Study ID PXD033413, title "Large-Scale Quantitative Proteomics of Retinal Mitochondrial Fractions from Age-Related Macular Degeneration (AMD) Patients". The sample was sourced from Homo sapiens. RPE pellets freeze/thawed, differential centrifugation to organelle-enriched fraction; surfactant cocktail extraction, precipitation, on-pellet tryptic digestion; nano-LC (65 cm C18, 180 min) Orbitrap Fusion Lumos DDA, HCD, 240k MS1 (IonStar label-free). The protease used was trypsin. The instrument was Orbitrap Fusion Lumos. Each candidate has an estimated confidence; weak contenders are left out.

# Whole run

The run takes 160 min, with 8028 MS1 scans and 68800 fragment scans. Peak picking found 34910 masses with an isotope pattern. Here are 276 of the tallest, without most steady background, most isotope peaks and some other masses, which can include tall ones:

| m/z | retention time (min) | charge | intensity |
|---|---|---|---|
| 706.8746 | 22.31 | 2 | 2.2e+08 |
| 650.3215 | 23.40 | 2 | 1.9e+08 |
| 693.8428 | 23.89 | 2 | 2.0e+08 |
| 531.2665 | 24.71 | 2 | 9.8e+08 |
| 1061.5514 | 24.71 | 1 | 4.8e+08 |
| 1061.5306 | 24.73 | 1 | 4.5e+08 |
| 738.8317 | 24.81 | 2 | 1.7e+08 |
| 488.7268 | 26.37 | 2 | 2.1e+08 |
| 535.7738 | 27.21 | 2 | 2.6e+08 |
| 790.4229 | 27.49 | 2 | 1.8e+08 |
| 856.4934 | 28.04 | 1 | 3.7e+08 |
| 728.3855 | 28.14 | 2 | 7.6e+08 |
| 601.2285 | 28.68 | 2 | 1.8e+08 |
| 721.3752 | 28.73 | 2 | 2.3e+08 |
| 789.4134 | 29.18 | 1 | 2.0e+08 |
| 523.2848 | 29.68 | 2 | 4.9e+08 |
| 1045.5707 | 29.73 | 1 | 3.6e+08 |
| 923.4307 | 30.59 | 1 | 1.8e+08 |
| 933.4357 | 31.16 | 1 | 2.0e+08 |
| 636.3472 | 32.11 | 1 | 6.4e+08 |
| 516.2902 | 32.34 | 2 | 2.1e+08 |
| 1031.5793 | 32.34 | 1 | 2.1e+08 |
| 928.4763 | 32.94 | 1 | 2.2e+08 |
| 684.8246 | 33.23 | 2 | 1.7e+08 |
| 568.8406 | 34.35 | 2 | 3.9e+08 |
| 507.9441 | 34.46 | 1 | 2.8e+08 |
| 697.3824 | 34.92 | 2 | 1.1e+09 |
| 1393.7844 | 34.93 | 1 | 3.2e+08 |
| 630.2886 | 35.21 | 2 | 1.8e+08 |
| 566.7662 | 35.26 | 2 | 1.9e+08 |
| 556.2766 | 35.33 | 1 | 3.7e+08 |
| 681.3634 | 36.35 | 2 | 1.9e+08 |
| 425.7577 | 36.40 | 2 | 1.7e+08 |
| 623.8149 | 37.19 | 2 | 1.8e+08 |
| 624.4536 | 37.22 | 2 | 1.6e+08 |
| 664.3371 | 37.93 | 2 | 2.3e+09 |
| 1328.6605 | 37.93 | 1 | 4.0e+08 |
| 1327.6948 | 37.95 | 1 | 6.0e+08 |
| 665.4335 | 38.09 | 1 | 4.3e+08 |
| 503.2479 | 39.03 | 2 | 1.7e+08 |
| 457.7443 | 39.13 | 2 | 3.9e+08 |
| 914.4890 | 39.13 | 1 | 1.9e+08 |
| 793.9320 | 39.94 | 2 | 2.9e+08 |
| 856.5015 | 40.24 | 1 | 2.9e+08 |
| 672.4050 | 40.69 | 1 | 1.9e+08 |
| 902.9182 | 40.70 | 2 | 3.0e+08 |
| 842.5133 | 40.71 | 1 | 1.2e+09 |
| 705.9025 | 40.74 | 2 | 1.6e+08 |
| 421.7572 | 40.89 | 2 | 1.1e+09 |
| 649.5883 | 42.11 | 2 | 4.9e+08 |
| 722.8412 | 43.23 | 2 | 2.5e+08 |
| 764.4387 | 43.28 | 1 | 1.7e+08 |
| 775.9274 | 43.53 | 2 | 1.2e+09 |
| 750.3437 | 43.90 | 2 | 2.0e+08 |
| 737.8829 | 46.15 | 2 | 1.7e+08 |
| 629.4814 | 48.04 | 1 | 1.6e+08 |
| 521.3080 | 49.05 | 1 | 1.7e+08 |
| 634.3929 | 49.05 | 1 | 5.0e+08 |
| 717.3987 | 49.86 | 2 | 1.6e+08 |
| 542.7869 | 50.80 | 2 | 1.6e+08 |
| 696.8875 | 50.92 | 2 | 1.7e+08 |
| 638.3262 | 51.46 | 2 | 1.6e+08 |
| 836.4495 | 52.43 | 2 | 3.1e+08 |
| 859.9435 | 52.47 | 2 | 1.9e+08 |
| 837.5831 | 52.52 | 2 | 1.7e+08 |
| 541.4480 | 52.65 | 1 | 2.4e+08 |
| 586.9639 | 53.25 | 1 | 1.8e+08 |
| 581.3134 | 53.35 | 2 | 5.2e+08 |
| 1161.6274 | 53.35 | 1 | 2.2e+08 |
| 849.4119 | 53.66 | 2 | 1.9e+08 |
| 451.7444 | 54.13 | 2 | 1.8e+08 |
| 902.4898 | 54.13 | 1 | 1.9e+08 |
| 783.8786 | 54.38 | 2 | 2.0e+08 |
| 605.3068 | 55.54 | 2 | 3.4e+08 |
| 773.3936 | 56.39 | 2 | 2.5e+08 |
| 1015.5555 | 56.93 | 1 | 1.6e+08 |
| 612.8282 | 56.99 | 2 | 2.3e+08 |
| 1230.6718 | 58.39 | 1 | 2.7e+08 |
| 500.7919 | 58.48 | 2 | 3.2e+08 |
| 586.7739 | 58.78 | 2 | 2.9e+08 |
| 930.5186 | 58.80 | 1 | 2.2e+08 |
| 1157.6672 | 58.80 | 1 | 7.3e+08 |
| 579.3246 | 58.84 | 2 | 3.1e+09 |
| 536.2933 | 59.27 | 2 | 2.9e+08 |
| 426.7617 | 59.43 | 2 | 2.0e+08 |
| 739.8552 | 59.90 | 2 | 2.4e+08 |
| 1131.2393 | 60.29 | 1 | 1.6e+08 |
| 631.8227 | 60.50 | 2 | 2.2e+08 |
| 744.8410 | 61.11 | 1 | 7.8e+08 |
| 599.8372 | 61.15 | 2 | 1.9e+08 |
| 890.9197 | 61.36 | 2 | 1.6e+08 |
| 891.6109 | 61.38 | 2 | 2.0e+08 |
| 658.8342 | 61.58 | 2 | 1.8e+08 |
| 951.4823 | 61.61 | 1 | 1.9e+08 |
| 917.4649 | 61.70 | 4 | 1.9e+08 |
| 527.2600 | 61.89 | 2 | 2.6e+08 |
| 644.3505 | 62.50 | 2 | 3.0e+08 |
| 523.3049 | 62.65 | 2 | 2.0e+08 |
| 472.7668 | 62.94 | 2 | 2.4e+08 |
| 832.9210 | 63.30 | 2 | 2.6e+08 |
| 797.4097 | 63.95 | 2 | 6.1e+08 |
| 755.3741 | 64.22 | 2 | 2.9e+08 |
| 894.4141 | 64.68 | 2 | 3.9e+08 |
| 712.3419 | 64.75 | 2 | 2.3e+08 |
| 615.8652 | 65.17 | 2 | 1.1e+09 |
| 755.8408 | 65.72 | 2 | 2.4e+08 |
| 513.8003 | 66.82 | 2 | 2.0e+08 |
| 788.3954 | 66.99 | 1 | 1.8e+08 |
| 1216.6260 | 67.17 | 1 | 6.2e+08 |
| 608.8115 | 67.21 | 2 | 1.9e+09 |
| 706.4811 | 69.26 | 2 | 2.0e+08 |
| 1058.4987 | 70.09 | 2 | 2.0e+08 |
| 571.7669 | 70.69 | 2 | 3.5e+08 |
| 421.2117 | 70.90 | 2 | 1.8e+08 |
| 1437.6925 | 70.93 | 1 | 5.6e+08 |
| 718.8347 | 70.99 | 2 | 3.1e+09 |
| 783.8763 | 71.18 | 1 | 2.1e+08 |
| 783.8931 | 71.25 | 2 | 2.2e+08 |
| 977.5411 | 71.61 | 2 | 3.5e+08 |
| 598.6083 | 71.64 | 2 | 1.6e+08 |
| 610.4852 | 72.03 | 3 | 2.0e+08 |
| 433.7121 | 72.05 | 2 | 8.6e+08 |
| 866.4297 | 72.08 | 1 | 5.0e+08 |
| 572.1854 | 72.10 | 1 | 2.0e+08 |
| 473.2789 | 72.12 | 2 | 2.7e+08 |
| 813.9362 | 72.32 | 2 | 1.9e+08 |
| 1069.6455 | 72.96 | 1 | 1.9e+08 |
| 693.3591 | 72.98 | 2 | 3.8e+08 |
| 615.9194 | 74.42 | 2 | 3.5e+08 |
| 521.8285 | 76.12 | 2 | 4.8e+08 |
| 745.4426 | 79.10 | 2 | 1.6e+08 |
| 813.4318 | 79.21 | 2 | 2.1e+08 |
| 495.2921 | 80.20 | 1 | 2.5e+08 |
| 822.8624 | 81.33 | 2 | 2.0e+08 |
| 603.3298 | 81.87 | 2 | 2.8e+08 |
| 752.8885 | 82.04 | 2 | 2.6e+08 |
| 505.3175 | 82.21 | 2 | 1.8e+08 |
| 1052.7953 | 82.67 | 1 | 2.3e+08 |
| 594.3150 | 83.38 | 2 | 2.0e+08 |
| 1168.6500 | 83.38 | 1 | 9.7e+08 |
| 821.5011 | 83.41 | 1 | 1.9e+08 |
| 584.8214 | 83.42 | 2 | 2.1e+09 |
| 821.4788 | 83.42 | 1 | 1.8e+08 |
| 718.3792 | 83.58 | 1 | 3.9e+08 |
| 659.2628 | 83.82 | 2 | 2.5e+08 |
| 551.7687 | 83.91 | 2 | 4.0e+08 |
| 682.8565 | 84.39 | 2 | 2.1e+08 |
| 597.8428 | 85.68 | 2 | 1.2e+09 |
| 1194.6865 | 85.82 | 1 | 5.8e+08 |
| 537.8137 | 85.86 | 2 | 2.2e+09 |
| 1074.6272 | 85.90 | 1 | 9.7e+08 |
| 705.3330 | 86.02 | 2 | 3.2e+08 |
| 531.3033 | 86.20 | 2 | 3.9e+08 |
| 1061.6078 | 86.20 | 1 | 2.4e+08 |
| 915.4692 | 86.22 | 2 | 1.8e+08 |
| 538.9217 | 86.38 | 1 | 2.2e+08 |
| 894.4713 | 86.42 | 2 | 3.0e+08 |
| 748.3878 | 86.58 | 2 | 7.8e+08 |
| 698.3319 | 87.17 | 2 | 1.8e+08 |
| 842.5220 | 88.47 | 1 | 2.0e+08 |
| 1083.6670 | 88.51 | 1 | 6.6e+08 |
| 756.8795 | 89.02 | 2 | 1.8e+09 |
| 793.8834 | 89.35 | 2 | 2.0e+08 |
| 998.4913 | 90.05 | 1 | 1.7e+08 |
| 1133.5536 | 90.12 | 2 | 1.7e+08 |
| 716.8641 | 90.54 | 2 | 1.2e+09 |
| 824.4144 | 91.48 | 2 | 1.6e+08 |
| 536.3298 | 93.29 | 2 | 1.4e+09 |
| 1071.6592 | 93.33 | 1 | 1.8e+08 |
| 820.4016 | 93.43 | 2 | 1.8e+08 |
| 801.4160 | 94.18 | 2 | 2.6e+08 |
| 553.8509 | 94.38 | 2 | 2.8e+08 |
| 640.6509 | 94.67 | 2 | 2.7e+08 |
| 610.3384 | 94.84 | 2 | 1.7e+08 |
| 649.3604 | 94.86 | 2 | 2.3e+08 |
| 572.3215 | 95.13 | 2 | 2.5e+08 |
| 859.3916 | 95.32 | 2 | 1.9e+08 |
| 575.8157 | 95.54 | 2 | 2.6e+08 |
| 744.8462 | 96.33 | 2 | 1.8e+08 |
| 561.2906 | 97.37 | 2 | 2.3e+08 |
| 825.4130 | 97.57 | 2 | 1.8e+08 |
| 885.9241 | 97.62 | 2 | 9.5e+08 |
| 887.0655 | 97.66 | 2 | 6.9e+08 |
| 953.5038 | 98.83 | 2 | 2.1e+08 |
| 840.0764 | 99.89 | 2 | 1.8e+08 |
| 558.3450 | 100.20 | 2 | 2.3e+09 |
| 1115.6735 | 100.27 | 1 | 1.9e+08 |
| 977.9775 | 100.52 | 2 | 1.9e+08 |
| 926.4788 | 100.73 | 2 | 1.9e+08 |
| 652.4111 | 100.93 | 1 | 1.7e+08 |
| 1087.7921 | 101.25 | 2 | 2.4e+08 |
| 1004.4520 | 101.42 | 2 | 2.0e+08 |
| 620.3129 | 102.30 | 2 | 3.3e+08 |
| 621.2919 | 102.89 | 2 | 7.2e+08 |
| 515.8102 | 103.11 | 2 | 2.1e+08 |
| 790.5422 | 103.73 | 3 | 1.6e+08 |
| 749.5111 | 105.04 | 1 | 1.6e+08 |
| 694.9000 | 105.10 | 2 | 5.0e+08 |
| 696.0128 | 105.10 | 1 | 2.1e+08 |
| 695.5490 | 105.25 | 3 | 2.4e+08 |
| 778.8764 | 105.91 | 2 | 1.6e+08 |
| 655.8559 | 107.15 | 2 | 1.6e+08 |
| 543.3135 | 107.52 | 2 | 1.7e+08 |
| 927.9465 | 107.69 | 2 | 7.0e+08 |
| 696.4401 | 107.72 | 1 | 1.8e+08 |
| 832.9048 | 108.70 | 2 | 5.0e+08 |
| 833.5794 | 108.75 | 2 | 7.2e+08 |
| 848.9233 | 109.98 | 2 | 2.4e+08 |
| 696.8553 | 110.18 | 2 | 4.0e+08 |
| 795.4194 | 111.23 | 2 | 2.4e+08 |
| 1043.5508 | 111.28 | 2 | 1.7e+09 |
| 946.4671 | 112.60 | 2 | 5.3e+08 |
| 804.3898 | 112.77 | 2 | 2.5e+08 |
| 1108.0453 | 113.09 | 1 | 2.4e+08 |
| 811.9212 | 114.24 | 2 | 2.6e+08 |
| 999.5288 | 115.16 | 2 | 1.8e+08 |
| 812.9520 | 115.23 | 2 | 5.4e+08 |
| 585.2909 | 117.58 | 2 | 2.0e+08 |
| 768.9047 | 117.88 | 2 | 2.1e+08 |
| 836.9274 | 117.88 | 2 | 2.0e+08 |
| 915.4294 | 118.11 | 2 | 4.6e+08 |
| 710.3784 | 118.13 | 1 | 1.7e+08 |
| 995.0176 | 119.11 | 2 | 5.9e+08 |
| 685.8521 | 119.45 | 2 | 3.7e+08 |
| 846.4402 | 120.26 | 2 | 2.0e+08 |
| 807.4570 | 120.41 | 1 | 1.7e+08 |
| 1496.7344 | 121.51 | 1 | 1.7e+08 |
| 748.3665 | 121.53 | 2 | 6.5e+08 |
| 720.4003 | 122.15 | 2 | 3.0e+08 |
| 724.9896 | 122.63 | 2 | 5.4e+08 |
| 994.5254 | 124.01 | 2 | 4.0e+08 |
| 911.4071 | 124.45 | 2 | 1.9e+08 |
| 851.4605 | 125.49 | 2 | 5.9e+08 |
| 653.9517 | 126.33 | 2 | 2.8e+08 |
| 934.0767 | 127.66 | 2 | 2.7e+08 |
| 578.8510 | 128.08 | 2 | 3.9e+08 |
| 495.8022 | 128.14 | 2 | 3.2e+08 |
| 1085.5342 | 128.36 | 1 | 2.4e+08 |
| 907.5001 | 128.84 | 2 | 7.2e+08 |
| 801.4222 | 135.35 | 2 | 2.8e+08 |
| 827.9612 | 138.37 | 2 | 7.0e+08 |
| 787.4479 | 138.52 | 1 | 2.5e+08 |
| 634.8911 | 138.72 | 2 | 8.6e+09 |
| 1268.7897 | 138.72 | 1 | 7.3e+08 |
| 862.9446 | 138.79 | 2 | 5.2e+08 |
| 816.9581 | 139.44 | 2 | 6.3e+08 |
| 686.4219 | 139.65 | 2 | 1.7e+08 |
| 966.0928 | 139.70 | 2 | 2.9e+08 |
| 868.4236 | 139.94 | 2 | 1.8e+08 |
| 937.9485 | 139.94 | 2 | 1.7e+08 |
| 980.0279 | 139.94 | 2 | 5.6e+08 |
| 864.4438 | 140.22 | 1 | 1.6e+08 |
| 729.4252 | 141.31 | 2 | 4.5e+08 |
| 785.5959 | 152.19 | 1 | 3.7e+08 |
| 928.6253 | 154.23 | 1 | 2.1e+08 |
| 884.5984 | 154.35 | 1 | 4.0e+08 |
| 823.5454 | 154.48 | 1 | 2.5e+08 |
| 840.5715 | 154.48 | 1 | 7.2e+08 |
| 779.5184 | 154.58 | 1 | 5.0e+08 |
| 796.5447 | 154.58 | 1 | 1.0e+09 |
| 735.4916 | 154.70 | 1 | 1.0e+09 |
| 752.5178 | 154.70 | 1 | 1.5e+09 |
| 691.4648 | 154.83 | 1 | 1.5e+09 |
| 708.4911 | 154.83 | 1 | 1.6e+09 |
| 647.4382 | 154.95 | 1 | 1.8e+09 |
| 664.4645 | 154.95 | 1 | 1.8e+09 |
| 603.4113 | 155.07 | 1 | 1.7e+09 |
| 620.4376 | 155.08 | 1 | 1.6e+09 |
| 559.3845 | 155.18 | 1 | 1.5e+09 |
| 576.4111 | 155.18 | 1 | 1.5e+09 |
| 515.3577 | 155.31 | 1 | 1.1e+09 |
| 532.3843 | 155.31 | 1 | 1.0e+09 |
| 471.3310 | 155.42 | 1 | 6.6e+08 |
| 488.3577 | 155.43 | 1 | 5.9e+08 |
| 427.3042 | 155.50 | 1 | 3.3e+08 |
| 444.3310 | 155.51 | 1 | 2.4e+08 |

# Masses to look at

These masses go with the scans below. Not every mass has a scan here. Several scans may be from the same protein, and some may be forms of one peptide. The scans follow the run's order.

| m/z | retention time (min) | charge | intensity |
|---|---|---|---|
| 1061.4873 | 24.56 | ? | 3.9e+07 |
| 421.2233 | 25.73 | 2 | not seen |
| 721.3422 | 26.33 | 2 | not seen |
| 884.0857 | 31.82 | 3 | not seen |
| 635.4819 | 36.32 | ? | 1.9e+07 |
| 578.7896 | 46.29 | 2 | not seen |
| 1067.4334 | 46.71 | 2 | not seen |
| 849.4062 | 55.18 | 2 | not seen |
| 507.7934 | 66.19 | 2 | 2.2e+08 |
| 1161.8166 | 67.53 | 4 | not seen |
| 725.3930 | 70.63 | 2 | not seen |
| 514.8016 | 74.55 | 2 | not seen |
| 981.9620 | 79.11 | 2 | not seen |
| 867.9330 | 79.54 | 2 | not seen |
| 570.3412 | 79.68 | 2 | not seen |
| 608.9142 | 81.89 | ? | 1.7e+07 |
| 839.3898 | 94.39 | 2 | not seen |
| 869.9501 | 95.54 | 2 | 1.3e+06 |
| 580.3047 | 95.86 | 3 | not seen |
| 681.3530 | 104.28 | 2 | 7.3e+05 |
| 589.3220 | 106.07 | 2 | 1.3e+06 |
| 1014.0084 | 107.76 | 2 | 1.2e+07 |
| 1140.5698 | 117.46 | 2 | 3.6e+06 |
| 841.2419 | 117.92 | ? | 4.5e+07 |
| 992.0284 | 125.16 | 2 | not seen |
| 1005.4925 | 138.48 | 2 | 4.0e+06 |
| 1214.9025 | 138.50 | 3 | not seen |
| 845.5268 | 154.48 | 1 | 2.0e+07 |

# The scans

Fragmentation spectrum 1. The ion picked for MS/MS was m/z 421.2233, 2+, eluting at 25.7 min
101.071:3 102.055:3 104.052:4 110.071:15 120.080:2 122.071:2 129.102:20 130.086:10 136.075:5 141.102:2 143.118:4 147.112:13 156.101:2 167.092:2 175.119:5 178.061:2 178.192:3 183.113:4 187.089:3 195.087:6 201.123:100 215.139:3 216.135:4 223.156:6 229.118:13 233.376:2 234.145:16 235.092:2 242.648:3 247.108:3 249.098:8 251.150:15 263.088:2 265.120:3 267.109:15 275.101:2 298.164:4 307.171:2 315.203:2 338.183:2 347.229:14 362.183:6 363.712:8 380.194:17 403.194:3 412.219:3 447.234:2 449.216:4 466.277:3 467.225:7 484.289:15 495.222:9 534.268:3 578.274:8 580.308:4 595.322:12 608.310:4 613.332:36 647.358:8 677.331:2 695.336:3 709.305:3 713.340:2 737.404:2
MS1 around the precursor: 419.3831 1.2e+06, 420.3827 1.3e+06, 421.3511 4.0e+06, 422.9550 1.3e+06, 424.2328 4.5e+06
Candidates, best first: {"DLEHLSK": 0.99}
Labelled peaks: {"102.055": "immonium E", "110.071": "immonium H", "129.102": "y1-18", "130.086": "y1-17", "147.112": "y1", "201.123": "a2", "216.135": "y2-18", "223.156": "int HL-28", "229.118": "b2", "234.145": "y2", "242.648": "y4^2+", "249.098": "int EH-18", "251.150": "int HL", "267.109": "int EH", "298.164": "y5-18^2+", "307.171": "y5^2+", "338.183": "int HLS", "347.229": "y3", "362.183": "int LEH-18", "363.712": "y6^2+", "380.194": "int LEH", "412.219": "prec-18^2+", "466.277": "y4-18", "467.225": "a4", "484.289": "y4", "495.222": "b4", "580.308": "a5", "595.322": "y5-18", "608.310": "b5", "613.332": "y5", "677.331": "b6-18", "695.336": "b6"}

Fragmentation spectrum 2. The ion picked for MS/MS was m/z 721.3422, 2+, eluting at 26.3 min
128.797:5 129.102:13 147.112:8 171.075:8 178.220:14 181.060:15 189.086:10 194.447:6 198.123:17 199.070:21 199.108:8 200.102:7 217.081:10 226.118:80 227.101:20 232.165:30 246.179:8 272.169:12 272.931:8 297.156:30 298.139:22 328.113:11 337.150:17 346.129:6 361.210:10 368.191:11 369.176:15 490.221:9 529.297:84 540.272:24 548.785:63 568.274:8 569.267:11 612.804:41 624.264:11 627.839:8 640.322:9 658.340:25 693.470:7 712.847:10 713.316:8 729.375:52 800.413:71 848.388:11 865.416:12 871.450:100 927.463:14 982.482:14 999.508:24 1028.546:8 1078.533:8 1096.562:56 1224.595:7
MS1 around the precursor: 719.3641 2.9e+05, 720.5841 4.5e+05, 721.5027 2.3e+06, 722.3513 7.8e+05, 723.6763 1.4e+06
Candidates, best first: {"ESEPQAAAEPAE[Methyl]AK": 0.45}
Labelled peaks: {"129.102": "y1-18", "147.112": "y1", "189.086": "a2", "198.123": "int PQ-28", "199.070": "b2-18", "199.108": "int EP-28", "200.102": "int QA", "217.081": "b2", "226.118": "int PQ", "227.101": "int EP", "297.156": "int PQA", "298.139": "int AEP", "328.113": "b3-18", "361.210": "y3", "368.191": "int PQAA", "369.176": "int AAEP", "529.297": "y5", "540.272": "y11-17^2+", "548.785": "y11^2+", "568.274": "int PQAAAE", "624.264": "b6-18", "658.340": "y6", "713.316": "b7", "729.375": "y7", "800.413": "y8", "871.450": "y9", "982.482": "y10-17", "999.508": "y10", "1096.562": "y11"}

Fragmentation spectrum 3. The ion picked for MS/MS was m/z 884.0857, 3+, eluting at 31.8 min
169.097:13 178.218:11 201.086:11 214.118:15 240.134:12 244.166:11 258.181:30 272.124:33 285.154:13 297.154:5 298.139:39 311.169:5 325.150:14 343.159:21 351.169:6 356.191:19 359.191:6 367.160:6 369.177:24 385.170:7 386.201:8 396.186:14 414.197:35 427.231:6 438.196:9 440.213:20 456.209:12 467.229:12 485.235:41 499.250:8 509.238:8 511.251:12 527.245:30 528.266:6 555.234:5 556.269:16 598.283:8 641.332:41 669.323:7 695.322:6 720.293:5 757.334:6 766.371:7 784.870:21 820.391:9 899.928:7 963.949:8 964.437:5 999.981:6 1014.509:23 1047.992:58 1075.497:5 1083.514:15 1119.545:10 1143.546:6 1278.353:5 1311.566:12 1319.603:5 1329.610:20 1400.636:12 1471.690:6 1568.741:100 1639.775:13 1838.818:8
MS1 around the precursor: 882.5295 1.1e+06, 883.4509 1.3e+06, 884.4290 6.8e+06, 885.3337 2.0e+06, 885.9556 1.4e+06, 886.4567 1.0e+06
Candidates, best first: {"AAEAAAAPAESAAPAAGEEPSKEE[Methyl]GEPK": 0.25, "AAEAAAAPAESAAPAAGEEPSKEEGE[Methyl]PK": 0.25, "AAEAAAAPAESAAPAAGEEPSKE[Methyl]EGEPK": 0.25}
Labelled peaks, taking the likeliest candidate: {"169.097": "int AP", "201.086": "int AE", "214.118": "int AAA", "240.134": "int AAP", "244.166": "y2", "272.124": "b3", "285.154": "int AAAA", "297.154": "int PAAG", "298.139": "int PAE", "311.169": "int AAAP", "325.150": "b4-18", "343.159": "b4", "369.177": "int APAE", "385.170": "int PAES", "386.201": "a5", "396.186": "b5-18", "414.197": "b5", "456.209": "int PAESA", "467.229": "b6-18", "485.235": "b6", "499.250": "y9-17^2+", "527.245": "int PAESAA", "556.269": "b7", "784.870": "y15^2+", "820.391": "y16^2+", "963.949": "y19^2+", "1014.509": "y9", "1047.992": "y21^2+", "1083.514": "y22^2+", "1143.546": "y10", "1329.610": "y12", "1400.636": "y13", "1471.690": "y14", "1568.741": "y15", "1639.775": "y16"}

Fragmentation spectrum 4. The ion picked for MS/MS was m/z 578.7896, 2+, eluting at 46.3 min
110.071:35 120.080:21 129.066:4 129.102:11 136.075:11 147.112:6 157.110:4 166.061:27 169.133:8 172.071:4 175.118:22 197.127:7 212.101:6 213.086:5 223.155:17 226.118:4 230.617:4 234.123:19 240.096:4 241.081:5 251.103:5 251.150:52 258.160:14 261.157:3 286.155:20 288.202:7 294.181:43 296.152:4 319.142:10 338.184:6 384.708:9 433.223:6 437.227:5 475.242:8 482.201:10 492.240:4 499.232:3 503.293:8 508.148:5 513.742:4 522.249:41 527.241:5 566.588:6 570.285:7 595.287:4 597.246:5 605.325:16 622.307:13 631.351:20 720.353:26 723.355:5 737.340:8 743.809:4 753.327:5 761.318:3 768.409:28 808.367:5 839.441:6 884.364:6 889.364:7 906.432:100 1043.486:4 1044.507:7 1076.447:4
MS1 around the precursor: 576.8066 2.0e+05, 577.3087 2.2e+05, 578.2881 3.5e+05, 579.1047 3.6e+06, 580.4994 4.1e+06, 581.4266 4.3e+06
Candidates, best first: {"IHWDLSTER": 0.99}
Labelled peaks: {"110.071": "immonium H", "175.118": "y1", "223.155": "a2", "251.150": "b2", "286.155": "y2-18", "437.227": "b3", "492.240": "y4", "513.742": "y8-17^2+", "522.249": "y8^2+", "570.285": "prec-17^2+", "605.325": "y5", "720.353": "y6", "906.432": "y7", "1043.486": "y8"}

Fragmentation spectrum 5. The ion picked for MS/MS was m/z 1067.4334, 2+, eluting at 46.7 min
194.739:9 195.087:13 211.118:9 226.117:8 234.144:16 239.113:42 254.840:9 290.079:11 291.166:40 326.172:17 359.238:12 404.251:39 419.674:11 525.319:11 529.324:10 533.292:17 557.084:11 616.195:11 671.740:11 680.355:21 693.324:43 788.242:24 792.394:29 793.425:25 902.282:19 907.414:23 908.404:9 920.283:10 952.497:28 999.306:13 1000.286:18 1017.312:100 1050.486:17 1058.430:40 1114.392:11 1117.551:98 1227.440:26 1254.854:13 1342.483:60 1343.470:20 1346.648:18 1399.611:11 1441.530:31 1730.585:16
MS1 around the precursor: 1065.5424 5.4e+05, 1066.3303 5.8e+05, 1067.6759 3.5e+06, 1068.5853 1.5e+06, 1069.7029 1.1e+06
Candidates, best first: {"HTGC[Carbamidomethyl]C[Carbamidomethyl]GDNDPIDVC[Carbamidomethyl]EIGSK": 0.99}
Labelled peaks: {"211.118": "a2", "234.144": "y2", "239.113": "b2", "290.079": "int C[Carbamidomethyl]E", "291.166": "y3", "326.172": "int DPI", "404.251": "y4", "533.292": "y5", "616.195": "b5", "671.740": "b12^2+", "693.324": "y6", "788.242": "b7", "792.394": "y7", "902.282": "b8", "907.414": "y8", "999.306": "b9-18", "1000.286": "b9-17", "1017.312": "b9", "1058.430": "prec-18^2+", "1117.551": "y10", "1227.440": "b11", "1342.483": "b12", "1441.530": "b13"}

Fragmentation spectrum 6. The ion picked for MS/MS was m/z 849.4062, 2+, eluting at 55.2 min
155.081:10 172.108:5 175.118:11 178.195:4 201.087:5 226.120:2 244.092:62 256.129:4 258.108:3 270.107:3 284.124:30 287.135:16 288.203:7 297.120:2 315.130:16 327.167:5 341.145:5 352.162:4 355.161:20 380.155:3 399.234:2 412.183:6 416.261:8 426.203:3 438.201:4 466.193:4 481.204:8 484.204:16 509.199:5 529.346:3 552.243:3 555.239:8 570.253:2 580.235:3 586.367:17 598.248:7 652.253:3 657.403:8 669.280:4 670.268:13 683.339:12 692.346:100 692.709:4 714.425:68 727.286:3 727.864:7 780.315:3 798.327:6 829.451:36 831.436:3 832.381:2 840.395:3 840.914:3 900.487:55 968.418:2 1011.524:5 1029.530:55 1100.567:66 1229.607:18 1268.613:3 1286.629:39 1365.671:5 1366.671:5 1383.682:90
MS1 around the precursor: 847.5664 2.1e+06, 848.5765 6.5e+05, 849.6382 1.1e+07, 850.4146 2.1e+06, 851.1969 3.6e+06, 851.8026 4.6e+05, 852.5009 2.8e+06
Candidates, best first: {"AGDAPGEAEADGAGLQLR": 0.99}
Labelled peaks: {"155.081": "int PG", "175.118": "y1", "201.087": "int EA", "226.120": "int APG", "244.092": "b3", "258.108": "int GEA", "284.124": "int DAP", "287.135": "a4", "288.203": "y2", "297.120": "b4-18", "315.130": "b4", "341.145": "int GDAP", "355.161": "int APGE", "399.234": "y3-17", "412.183": "b5", "416.261": "y3", "484.204": "int PGEAE", "529.346": "y4", "555.239": "int PGEAEA", "570.253": "a7", "580.235": "b7-18", "586.367": "y5", "598.248": "b7", "657.403": "y6", "669.280": "b8", "683.339": "y14-18^2+", "692.346": "y14^2+", "714.425": "y7", "727.864": "y15^2+", "780.315": "b9-18", "798.327": "b9", "829.451": "y8", "840.395": "prec-18^2+", "900.487": "y9", "1011.524": "y10-18", "1029.530": "y10", "1100.567": "y11", "1229.607": "y12", "1268.613": "y13-18", "1286.629": "y13", "1365.671": "y14-18", "1366.671": "y14-18 13C", "1383.682": "y14"}

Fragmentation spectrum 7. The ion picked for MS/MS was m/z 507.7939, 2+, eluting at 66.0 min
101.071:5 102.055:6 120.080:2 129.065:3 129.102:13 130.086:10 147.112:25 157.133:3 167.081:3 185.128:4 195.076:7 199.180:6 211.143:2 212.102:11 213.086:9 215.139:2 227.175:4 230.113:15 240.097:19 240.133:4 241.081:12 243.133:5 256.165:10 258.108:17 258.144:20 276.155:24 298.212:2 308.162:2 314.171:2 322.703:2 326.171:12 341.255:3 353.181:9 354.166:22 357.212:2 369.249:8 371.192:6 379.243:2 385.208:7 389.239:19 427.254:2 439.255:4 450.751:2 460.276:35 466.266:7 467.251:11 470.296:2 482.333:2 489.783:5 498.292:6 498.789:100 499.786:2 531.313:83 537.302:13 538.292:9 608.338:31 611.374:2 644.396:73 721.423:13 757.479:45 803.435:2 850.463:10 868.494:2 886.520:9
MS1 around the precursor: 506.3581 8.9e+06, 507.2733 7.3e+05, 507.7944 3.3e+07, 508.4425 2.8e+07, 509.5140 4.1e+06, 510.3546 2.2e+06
Candidates, best first: {"QEILAALEK": 0.99}
Labelled peaks: {"101.071": "a1", "102.055": "immonium E", "129.102": "y1-18", "130.086": "y1-17", "147.112": "y1", "157.133": "int LA-28", "185.128": "int LA", "199.180": "int IL-28", "215.139": "int EI-28", "227.175": "int IL", "230.113": "a2", "240.097": "b2-18", "241.081": "b2-17", "243.133": "int EI", "256.165": "int LAA", "258.108": "b2", "258.144": "y2-18", "276.155": "y2", "298.212": "int ILA", "314.171": "int ALE", "322.703": "y6^2+", "353.181": "b3-18", "354.166": "b3-17", "369.249": "int ILAA", "371.192": "b3", "379.243": "y7^2+", "385.208": "int AALE", "389.239": "y3", "427.254": "int EILA", "460.276": "y4", "466.266": "b4-18", "467.251": "b4-17", "498.789": "prec-18^2+", "531.313": "y5", "537.302": "b5-18", "608.338": "b6-18", "644.396": "y6", "721.423": "b7-18", "757.479": "y7", "850.463": "b8-18", "886.520": "y8"}

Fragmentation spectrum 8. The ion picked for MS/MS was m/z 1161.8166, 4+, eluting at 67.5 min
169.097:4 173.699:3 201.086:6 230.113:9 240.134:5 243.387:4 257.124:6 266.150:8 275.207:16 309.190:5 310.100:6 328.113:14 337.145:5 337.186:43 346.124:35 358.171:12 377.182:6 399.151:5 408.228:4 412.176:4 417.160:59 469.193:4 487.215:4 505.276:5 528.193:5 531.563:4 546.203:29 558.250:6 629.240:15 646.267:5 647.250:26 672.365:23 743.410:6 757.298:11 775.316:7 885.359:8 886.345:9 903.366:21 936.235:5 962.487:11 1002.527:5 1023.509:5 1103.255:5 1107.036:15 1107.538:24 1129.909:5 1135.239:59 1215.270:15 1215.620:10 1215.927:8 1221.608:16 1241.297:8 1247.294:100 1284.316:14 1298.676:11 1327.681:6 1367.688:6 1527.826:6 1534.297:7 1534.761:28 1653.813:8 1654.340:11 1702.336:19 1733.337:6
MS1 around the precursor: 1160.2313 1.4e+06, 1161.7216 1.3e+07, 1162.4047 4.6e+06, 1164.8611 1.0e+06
Candidates, best first: unidentified

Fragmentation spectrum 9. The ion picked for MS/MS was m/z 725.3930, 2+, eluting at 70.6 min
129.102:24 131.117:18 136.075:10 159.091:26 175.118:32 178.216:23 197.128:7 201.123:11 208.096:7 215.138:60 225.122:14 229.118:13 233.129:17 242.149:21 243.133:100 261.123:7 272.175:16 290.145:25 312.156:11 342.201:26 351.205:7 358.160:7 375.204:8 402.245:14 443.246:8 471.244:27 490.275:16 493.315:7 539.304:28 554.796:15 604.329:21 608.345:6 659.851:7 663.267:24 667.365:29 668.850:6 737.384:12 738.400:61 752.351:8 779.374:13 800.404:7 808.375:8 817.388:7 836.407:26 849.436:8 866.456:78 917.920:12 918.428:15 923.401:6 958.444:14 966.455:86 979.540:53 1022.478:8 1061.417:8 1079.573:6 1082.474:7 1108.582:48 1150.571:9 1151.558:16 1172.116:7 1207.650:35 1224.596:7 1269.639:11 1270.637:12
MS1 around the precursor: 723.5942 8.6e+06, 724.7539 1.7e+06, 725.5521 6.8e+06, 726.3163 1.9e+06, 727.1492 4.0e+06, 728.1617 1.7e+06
Candidates, best first: {"LEVELQAQHNLR": 0.99}
Labelled peaks: {"175.118": "y1", "201.123": "int EV-28", "215.138": "a2", "225.122": "b2-18", "229.118": "int EV", "242.149": "int LQ", "243.133": "b2", "342.201": "b3", "358.160": "int EVE", "402.245": "y3", "443.246": "a4", "471.244": "b4", "490.275": "y8^2+", "539.304": "y4", "554.796": "y9^2+", "604.329": "y10^2+", "659.851": "y11-18^2+", "667.365": "y5", "668.850": "y11^2+", "738.400": "y6", "849.436": "y7-17", "866.456": "y7", "979.540": "y8", "1108.582": "y9", "1207.650": "y10"}

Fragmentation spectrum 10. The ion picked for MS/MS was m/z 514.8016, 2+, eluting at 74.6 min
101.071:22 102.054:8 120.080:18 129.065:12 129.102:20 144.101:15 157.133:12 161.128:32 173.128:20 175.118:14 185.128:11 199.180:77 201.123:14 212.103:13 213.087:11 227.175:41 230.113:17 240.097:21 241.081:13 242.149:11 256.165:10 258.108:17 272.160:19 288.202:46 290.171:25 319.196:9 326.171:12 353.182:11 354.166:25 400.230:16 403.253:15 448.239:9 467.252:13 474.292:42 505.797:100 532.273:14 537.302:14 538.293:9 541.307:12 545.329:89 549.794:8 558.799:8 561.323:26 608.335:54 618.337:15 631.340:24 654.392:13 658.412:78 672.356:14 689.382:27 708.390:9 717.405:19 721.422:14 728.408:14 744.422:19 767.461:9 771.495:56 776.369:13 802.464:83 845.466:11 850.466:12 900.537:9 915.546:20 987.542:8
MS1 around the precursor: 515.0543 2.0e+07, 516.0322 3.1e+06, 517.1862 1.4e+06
Compared with scan 7, this peptide measures about 14.02 Da heavier. Shared peaks include that scan's b2. Moved by the same mass: scan 7's y1 to 161.128, y2 to 290.171, y3 to 403.253, y4 to 474.292, y5 to 545.329.
Candidates, best first: {"QEILAALEK[Methyl]": 0.55, "QEILAALE[Methyl]K": 0.35}
Labelled peaks, taking the likeliest candidate: {"101.071": "a1", "102.054": "immonium E", "144.101": "y1-17", "157.133": "int LA-28", "161.128": "y1", "185.128": "int LA", "199.180": "int IL-28", "227.175": "int IL", "230.113": "a2", "240.097": "b2-18", "241.081": "b2-17", "256.165": "int LAA", "258.108": "b2", "272.160": "y2-18", "290.171": "y2", "353.182": "b3-18", "354.166": "b3-17", "403.253": "y3", "467.252": "b4-17", "474.292": "y4", "505.797": "prec-18^2+", "537.302": "b5-18", "545.329": "y5", "608.335": "b6-18", "658.412": "y6", "721.422": "b7-18", "771.495": "y7", "850.466": "b8-18", "900.537": "y8"}

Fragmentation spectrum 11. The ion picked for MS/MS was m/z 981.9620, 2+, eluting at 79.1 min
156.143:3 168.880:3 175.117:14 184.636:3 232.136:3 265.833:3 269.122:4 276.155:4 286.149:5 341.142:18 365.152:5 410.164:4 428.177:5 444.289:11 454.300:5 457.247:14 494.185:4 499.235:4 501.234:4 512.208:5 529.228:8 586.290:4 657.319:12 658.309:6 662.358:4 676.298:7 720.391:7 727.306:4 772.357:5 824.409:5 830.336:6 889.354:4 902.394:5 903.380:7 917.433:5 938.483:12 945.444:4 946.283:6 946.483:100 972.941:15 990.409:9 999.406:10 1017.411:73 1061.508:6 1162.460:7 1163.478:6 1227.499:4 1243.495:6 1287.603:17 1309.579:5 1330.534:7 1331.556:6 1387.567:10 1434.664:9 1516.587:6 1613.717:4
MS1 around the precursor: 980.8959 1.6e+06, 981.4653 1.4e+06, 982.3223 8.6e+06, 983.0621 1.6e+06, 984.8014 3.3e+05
Candidates, best first: {"ERNEFPEDPEFEAVVR": 0.99}
Labelled peaks: {"175.117": "y1", "269.122": "b2-17", "286.149": "b2", "444.289": "y4", "501.234": "a4", "512.208": "b4-17", "529.228": "b4", "676.298": "b5", "720.391": "y6", "902.394": "b7", "917.433": "y15^2+", "946.483": "y8", "972.941": "prec-18^2+", "999.406": "b8-18", "1017.411": "b8", "1061.508": "y9", "1243.495": "b10", "1287.603": "y11", "1434.664": "y12"}

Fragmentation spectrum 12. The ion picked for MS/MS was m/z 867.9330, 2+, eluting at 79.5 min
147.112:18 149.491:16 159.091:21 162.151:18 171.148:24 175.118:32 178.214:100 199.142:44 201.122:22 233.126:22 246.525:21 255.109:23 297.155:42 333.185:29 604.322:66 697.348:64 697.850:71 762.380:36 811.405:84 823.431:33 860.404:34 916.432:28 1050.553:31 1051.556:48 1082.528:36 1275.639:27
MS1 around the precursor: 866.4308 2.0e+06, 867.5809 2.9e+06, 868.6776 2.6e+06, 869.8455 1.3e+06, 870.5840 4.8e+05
Candidates, best first: unassigned

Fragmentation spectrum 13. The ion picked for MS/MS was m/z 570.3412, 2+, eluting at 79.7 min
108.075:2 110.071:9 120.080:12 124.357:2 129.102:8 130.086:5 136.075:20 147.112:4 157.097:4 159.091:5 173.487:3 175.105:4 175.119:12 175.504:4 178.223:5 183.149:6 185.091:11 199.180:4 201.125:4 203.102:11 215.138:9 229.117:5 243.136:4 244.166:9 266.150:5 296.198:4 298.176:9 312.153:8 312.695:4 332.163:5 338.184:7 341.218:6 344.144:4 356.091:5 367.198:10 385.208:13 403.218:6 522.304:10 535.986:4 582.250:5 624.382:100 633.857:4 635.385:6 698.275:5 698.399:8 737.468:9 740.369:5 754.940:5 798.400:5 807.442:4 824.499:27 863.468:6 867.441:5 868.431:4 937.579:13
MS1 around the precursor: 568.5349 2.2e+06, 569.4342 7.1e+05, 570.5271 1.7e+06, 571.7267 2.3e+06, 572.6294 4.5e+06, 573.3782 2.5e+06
Candidates, best first: {"TTLSLPAPAIR": 0.99}
Labelled peaks: {"175.119": "y1", "185.091": "b2-18", "201.125": "int LS", "203.102": "b2", "215.138": "int TL", "266.150": "int PAP", "298.176": "b3-18", "312.695": "y6^2+", "385.208": "b4-18", "403.218": "b4", "624.382": "y6", "737.468": "y7", "824.499": "y8", "937.579": "y9"}

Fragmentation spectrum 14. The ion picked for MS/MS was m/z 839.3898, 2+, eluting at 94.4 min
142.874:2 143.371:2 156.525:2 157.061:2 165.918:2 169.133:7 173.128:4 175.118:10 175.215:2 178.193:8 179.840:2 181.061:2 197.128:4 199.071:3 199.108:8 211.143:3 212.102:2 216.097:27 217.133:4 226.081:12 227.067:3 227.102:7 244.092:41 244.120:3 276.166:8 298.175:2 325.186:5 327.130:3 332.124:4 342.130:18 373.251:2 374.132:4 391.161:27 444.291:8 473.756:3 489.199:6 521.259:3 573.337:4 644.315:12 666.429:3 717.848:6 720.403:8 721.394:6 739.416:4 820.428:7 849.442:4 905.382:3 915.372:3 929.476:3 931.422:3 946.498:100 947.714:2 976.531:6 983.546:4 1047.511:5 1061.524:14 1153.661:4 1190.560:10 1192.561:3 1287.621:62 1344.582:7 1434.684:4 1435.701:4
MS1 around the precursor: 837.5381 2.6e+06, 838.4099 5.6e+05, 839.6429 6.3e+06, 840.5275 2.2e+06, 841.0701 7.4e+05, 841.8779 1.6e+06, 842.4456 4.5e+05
Compared with scan 11, this peptide measures about 285.14 Da lighter. The peaks in common include that scan's y1, y4, y6, y8, y9, y11 and y12. Shifted by that mass: scan 11's b5 to 391.161 (b3 here).
Candidates, best first: {"NEFPEDPEFEAVVR": 0.99}
Labelled peaks: {"175.118": "y1", "199.108": "int PE-28", "216.097": "a2", "226.081": "b2-18", "227.067": "b2-17", "227.102": "int PE", "244.092": "b2", "342.130": "int PED", "373.251": "y3", "374.132": "b3-17", "391.161": "b3", "444.291": "y4", "473.756": "y8^2+", "489.199": "int FPED", "573.337": "y5", "644.315": "y11^2+", "717.848": "y12^2+", "720.403": "y6", "849.442": "y7", "929.476": "y8-17", "946.498": "y8", "1061.524": "y9", "1190.560": "y10", "1287.621": "y11", "1434.684": "y12"}
Probable second peptide in the scan: SLPVQGLSETVGILHK [z=2] - b3 298.175, y6 666.429, y9 983.546, y11 1153.661

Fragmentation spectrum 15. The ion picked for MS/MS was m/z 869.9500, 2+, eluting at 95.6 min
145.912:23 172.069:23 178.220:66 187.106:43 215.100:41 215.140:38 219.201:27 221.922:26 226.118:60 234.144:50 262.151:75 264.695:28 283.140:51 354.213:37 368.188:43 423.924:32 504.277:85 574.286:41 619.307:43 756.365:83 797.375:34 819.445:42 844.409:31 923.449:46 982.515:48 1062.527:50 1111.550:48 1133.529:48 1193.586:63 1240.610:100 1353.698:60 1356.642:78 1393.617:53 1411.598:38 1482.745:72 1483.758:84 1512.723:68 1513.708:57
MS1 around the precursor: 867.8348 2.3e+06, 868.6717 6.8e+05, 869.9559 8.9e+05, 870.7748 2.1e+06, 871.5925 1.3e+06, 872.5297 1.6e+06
Candidates, best first: {"KQELEEILHDLESR": 0.99}
Labelled peaks: {"262.151": "y2", "368.188": "b3-18", "504.277": "y4", "619.307": "y5", "756.365": "y6", "982.515": "y8", "1240.610": "y10", "1353.698": "y11", "1482.745": "y12", "1483.758": "y12 13C"}

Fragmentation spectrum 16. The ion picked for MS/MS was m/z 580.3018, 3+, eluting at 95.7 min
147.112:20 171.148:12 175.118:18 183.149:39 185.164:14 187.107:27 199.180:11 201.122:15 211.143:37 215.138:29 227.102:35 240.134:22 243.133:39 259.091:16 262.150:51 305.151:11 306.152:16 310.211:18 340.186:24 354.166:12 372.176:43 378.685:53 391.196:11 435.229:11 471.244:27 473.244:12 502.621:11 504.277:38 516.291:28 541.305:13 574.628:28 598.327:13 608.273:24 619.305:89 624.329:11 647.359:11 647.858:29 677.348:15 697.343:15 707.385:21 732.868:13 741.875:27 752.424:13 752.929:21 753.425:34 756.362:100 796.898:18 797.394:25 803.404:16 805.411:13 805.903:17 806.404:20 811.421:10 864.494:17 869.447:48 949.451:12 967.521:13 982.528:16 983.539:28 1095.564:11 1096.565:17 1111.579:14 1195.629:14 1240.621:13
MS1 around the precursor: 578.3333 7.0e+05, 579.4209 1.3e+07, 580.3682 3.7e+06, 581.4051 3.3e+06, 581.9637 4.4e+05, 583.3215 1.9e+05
Same neutral mass as scan 15, in a different charge state and at about the same time. Shared peaks include scan 15's y2, y4, y5, y6, y8 and y10.
Candidates, best first: {"KQELEEILHDLESR": 0.99}
Labelled peaks: {"175.118": "y1", "240.134": "b2-17", "259.091": "int EE", "262.150": "y2", "306.152": "b5-17^2+", "378.685": "y6^2+", "391.196": "y3", "435.229": "y7^2+", "504.277": "y4", "574.628": "prec-17^3+", "619.305": "y5", "677.348": "y11^2+", "732.868": "y12-18^2+", "741.875": "y12^2+", "756.362": "y6", "796.898": "y13-18^2+", "797.394": "y13-17^2+", "805.903": "y13^2+", "806.404": "y13^2+ 13C", "869.447": "y7", "982.528": "y8", "983.539": "b8", "1111.579": "y9", "1240.621": "y10"}
Probable second peptide in the scan: IEEVPELPLVVEDKVEGYKK [z=4] - y1 147.112, b2 243.133, b3 372.176, b4 471.244, b6 697.343, y9 1095.564

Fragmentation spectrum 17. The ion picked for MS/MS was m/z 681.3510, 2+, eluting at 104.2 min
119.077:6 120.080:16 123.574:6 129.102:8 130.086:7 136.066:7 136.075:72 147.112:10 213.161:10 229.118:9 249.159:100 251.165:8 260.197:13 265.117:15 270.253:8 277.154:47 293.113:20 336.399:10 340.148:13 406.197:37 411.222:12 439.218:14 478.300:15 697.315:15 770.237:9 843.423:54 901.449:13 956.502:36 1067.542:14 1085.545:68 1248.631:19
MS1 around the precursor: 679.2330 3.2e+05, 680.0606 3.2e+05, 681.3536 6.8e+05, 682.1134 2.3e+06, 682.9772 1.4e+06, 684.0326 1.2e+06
Candidates, best first: {"IYEIYSDFALK": 0.99}
Labelled peaks: {"120.080": "immonium F", "129.102": "y1-18", "130.086": "y1-17", "136.075": "immonium Y", "147.112": "y1", "249.159": "a2", "260.197": "y2", "265.117": "int YE-28", "277.154": "b2", "293.113": "int YE", "406.197": "b3", "478.300": "y4", "843.423": "y7", "956.502": "y8", "1067.542": "y9-18", "1085.545": "y9"}

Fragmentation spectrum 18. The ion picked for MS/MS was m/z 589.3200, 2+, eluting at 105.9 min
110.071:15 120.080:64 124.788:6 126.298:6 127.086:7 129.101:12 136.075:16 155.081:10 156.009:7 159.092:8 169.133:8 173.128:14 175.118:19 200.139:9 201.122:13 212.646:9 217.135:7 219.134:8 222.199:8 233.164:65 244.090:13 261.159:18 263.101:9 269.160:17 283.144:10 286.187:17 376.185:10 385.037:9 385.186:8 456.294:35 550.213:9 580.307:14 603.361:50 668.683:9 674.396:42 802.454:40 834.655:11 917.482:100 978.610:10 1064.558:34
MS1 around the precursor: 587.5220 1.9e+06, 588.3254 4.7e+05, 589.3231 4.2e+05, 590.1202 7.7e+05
Candidates, best first: {"LFDQAFGLPR[Methyl]": 0.60}
Labelled peaks: {"120.080": "immonium F", "233.164": "a2", "244.090": "int DQ", "261.159": "b2", "263.101": "int FD", "269.160": "y2-17", "286.187": "y2", "376.185": "b3", "456.294": "y4", "603.361": "y5", "674.396": "y6", "802.454": "y7", "917.482": "y8", "1064.558": "y9"}

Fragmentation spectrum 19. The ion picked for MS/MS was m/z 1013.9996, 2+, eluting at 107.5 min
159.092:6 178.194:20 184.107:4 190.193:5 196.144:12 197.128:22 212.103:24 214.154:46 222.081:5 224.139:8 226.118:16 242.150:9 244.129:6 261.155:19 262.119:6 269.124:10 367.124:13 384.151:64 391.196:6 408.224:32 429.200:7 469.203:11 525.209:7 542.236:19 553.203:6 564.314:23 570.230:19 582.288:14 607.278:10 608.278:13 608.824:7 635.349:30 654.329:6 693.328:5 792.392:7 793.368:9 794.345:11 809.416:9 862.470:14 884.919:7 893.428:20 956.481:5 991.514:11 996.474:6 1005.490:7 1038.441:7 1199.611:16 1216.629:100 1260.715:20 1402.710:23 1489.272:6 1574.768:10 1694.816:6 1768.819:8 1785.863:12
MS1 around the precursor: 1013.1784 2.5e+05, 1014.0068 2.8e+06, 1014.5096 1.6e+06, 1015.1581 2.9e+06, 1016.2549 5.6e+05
Candidates, best first: {"QLPNGDWPQENIAGVFNK": 0.99}
Labelled peaks: {"159.092": "immonium W", "184.107": "int PN-28", "212.103": "int PN", "214.154": "a2", "224.139": "b2-18", "226.118": "int PQ", "242.150": "b2", "244.129": "y2-17", "261.155": "y2", "262.119": "int FN", "269.124": "int PNG", "384.151": "int PNGD", "391.196": "y3-17", "408.224": "y3", "469.203": "int PQEN", "564.314": "y5", "570.230": "int PNGDW", "582.288": "int PQENI", "607.278": "b6-18", "608.824": "y11^2+", "635.349": "y6", "793.368": "b7-18", "794.345": "b7-17", "862.470": "y8", "884.919": "y16-17^2+", "893.428": "y16^2+", "991.514": "y9", "1005.490": "prec-17^2+", "1199.611": "y11-17", "1216.629": "y11", "1402.710": "y12", "1574.768": "y14", "1768.819": "y16-17", "1785.863": "y16"}

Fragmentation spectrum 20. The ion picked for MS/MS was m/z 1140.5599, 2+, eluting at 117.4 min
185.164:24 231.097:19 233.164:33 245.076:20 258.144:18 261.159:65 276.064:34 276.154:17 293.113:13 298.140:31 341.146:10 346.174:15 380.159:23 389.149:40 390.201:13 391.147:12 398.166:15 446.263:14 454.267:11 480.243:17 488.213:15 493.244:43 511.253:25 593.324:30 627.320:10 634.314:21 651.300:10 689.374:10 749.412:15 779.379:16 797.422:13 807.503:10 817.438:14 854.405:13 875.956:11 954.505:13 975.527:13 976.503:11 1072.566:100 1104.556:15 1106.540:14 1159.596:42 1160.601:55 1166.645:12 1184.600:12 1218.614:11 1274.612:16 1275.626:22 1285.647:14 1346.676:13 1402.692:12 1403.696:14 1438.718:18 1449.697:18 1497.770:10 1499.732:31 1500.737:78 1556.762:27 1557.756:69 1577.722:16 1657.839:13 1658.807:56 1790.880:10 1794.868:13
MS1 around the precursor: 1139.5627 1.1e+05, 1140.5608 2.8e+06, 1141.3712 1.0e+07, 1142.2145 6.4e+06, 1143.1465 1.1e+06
Candidates, best first: {"DC[Carbamidomethyl]LVLNQGYLSEAGASLVDQK": 0.90}
Labelled peaks: {"258.144": "y2-17", "276.064": "b2", "389.149": "b3", "390.201": "y3", "488.213": "b4", "689.374": "y6", "817.438": "y8", "1104.556": "y11"}
Probable second peptide in the scan: IFYSITGPGADSPPEGVFAVEK [z=2] - b2 261.159, y2 276.154, y4 446.263, b4 511.253, y10 1072.566, y11 1159.596, y14 1402.692, y15 1499.732, y16 1556.762

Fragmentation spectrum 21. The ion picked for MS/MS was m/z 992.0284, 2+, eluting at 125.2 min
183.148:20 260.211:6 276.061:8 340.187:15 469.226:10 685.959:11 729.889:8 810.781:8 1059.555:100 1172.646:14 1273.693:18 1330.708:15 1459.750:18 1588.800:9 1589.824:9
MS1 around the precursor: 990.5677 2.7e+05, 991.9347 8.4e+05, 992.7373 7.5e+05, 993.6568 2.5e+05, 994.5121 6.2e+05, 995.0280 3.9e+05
Candidates, best first: {"IAPLEEGTLPFNLAE[Methyl]AQR": 0.25, "IAPLEEGTLPFNLAEAQR[Methyl]": 0.10}
Labelled peaks, taking the likeliest candidate: {"340.187": "int PLE", "469.226": "int PLEE", "1059.555": "y9", "1172.646": "y10", "1273.693": "y11", "1330.708": "y12", "1459.750": "y13", "1588.800": "y14"}

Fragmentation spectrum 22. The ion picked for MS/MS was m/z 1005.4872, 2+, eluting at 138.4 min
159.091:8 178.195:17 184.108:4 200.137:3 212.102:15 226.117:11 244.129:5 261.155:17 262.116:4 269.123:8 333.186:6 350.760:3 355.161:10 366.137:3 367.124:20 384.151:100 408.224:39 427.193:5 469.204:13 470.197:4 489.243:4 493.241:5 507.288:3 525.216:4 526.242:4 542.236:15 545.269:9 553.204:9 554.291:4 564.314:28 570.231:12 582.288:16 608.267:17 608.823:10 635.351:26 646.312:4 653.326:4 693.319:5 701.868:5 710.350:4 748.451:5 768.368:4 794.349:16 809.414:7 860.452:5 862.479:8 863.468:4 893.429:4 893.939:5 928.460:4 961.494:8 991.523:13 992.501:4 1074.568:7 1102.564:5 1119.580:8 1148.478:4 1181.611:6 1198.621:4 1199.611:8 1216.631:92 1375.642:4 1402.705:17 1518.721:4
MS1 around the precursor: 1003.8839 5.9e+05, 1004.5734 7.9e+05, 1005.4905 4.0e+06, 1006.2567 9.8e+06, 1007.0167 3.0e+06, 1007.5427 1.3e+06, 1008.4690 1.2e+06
Compared with scan 19, the neutral mass is about 17.02 Da lighter. Shared peaks include that scan's y5, y6, y8, y9, y11, y11^2+, y12 and y16^2+.
Candidates, best first: {"[Gln->pyro-Glu]-QLPNGDWPQENIAGVFNK": 0.99}
Labelled peaks: {"159.091": "immonium W", "184.108": "int PN-28", "212.102": "int PN", "226.117": "int PQ", "244.129": "y2-17", "261.155": "y2", "269.123": "int PNG", "355.161": "int PQE", "384.151": "int PNGD", "408.224": "y3", "469.204": "int PQEN", "493.241": "b5", "507.288": "y4", "564.314": "y5", "570.231": "int PNGDW", "582.288": "int PQENI", "608.267": "b6", "608.823": "y11^2+", "635.351": "y6", "653.326": "int PQENIA", "701.868": "y12^2+", "794.349": "b7", "862.479": "y8", "893.429": "y16^2+", "991.523": "y9", "1102.564": "y10-17", "1119.580": "y10", "1198.621": "y11-18", "1199.611": "y11-17", "1216.631": "y11", "1375.642": "b12", "1402.705": "y12"}

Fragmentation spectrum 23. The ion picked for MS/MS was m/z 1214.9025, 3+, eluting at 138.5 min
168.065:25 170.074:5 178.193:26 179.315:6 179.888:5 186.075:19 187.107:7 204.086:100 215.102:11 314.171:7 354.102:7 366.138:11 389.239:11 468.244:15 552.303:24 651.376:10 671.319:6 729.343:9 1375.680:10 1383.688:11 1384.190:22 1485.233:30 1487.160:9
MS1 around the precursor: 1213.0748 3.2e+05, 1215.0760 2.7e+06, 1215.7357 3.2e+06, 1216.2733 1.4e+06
Candidates, best first: {"DVVTAAGDMLKDNATEEEILVYLEK carrying about 876 Da of N-glycan of unsettled composition": 0.90}
Labelled peaks: {"168.065": "oxonium HexNAc-2H2O", "186.075": "oxonium HexNAc-H2O", "187.107": "a2", "204.086": "oxonium HexNAc", "215.102": "b2", "314.171": "b3", "366.138": "oxonium HexHexNAc", "389.239": "y3", "468.244": "b5-18", "552.303": "y4", "651.376": "y5", "729.343": "b8", "1383.688": "Y0^2+", "1384.190": "Y0^2+ 13C", "1485.233": "Y1^2+"}

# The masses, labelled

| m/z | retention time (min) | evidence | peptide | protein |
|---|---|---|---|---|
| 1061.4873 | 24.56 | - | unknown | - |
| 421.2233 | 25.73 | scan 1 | DLEHLSK | PDIA4 |
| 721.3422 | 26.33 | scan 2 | ESEPQAAAEPAE[Methyl]AK (only a guess) | BASP1, if the peptide is right |
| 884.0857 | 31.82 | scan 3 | AAEAAAAPAESAAPAAGEEPSKEE[Methyl]GEPK (only a guess) | BASP1, if the peptide is right |
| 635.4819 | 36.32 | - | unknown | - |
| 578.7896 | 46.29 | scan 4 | IHWDLSTER | ADCK1 |
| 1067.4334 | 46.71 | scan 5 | HTGC[Carbamidomethyl]C[Carbamidomethyl]GDNDPIDVC[Carbamidomethyl]EIGSK | PPA1 |
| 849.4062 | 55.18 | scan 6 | AGDAPGEAEADGAGLQLR | SLC16A8 |
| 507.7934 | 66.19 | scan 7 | QEILAALEK | PSAP |
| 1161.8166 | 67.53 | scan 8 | unknown | - |
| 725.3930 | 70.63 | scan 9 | LEVELQAQHNLR | - |
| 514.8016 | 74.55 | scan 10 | QEILAALEK[Methyl] (site uncertain) | PSAP |
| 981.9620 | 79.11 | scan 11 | ERNEFPEDPEFEAVVR | PI4K2A |
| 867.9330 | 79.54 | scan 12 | unknown | - |
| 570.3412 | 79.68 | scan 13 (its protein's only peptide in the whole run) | TTLSLPAPAIR | PLPP3 (rests on one peptide) |
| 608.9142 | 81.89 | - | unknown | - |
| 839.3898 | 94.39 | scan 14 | NEFPEDPEFEAVVR | PI4K2A |
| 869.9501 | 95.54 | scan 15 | KQELEEILHDLESR | MYH10 |
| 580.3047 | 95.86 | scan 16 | KQELEEILHDLESR | MYH10 |
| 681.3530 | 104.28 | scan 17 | IYEIYSDFALK | TRAPPC4 |
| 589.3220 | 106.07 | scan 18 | LFDQAFGLPR[Methyl] (uncertain) | HSPB1, if the peptide is right |
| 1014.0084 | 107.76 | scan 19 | QLPNGDWPQENIAGVFNK | LSS |
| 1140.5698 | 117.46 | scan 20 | DC[Carbamidomethyl]LVLNQGYLSEAGASLVDQK | PI4K2A |
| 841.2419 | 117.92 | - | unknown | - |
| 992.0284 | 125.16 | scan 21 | IAPLEEGTLPFNLAE[Methyl]AQR (only a guess) | SLC25A13, if the peptide is right |
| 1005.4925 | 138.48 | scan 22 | [Gln->pyro-Glu]-QLPNGDWPQENIAGVFNK | LSS |
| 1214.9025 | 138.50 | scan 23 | DVVTAAGDMLKDNATEEEILVYLEK with an N-glycan of about 876 Da, composition not settled | PSAP |
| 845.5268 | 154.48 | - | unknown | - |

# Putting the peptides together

- Scans 7, 10 and 23: 2 peptides of Prosaposin (PSAP, P07602). These scans cover residues 68-92 and 430-438 of its 524 residues.
- Scans 11, 14 and 20: 3 peptides of Phosphatidylinositol 4-kinase type 2-alpha (PI4K2A, Q9BTU6). These scans cover residues 100-115 and 182-202 of its 479 residues.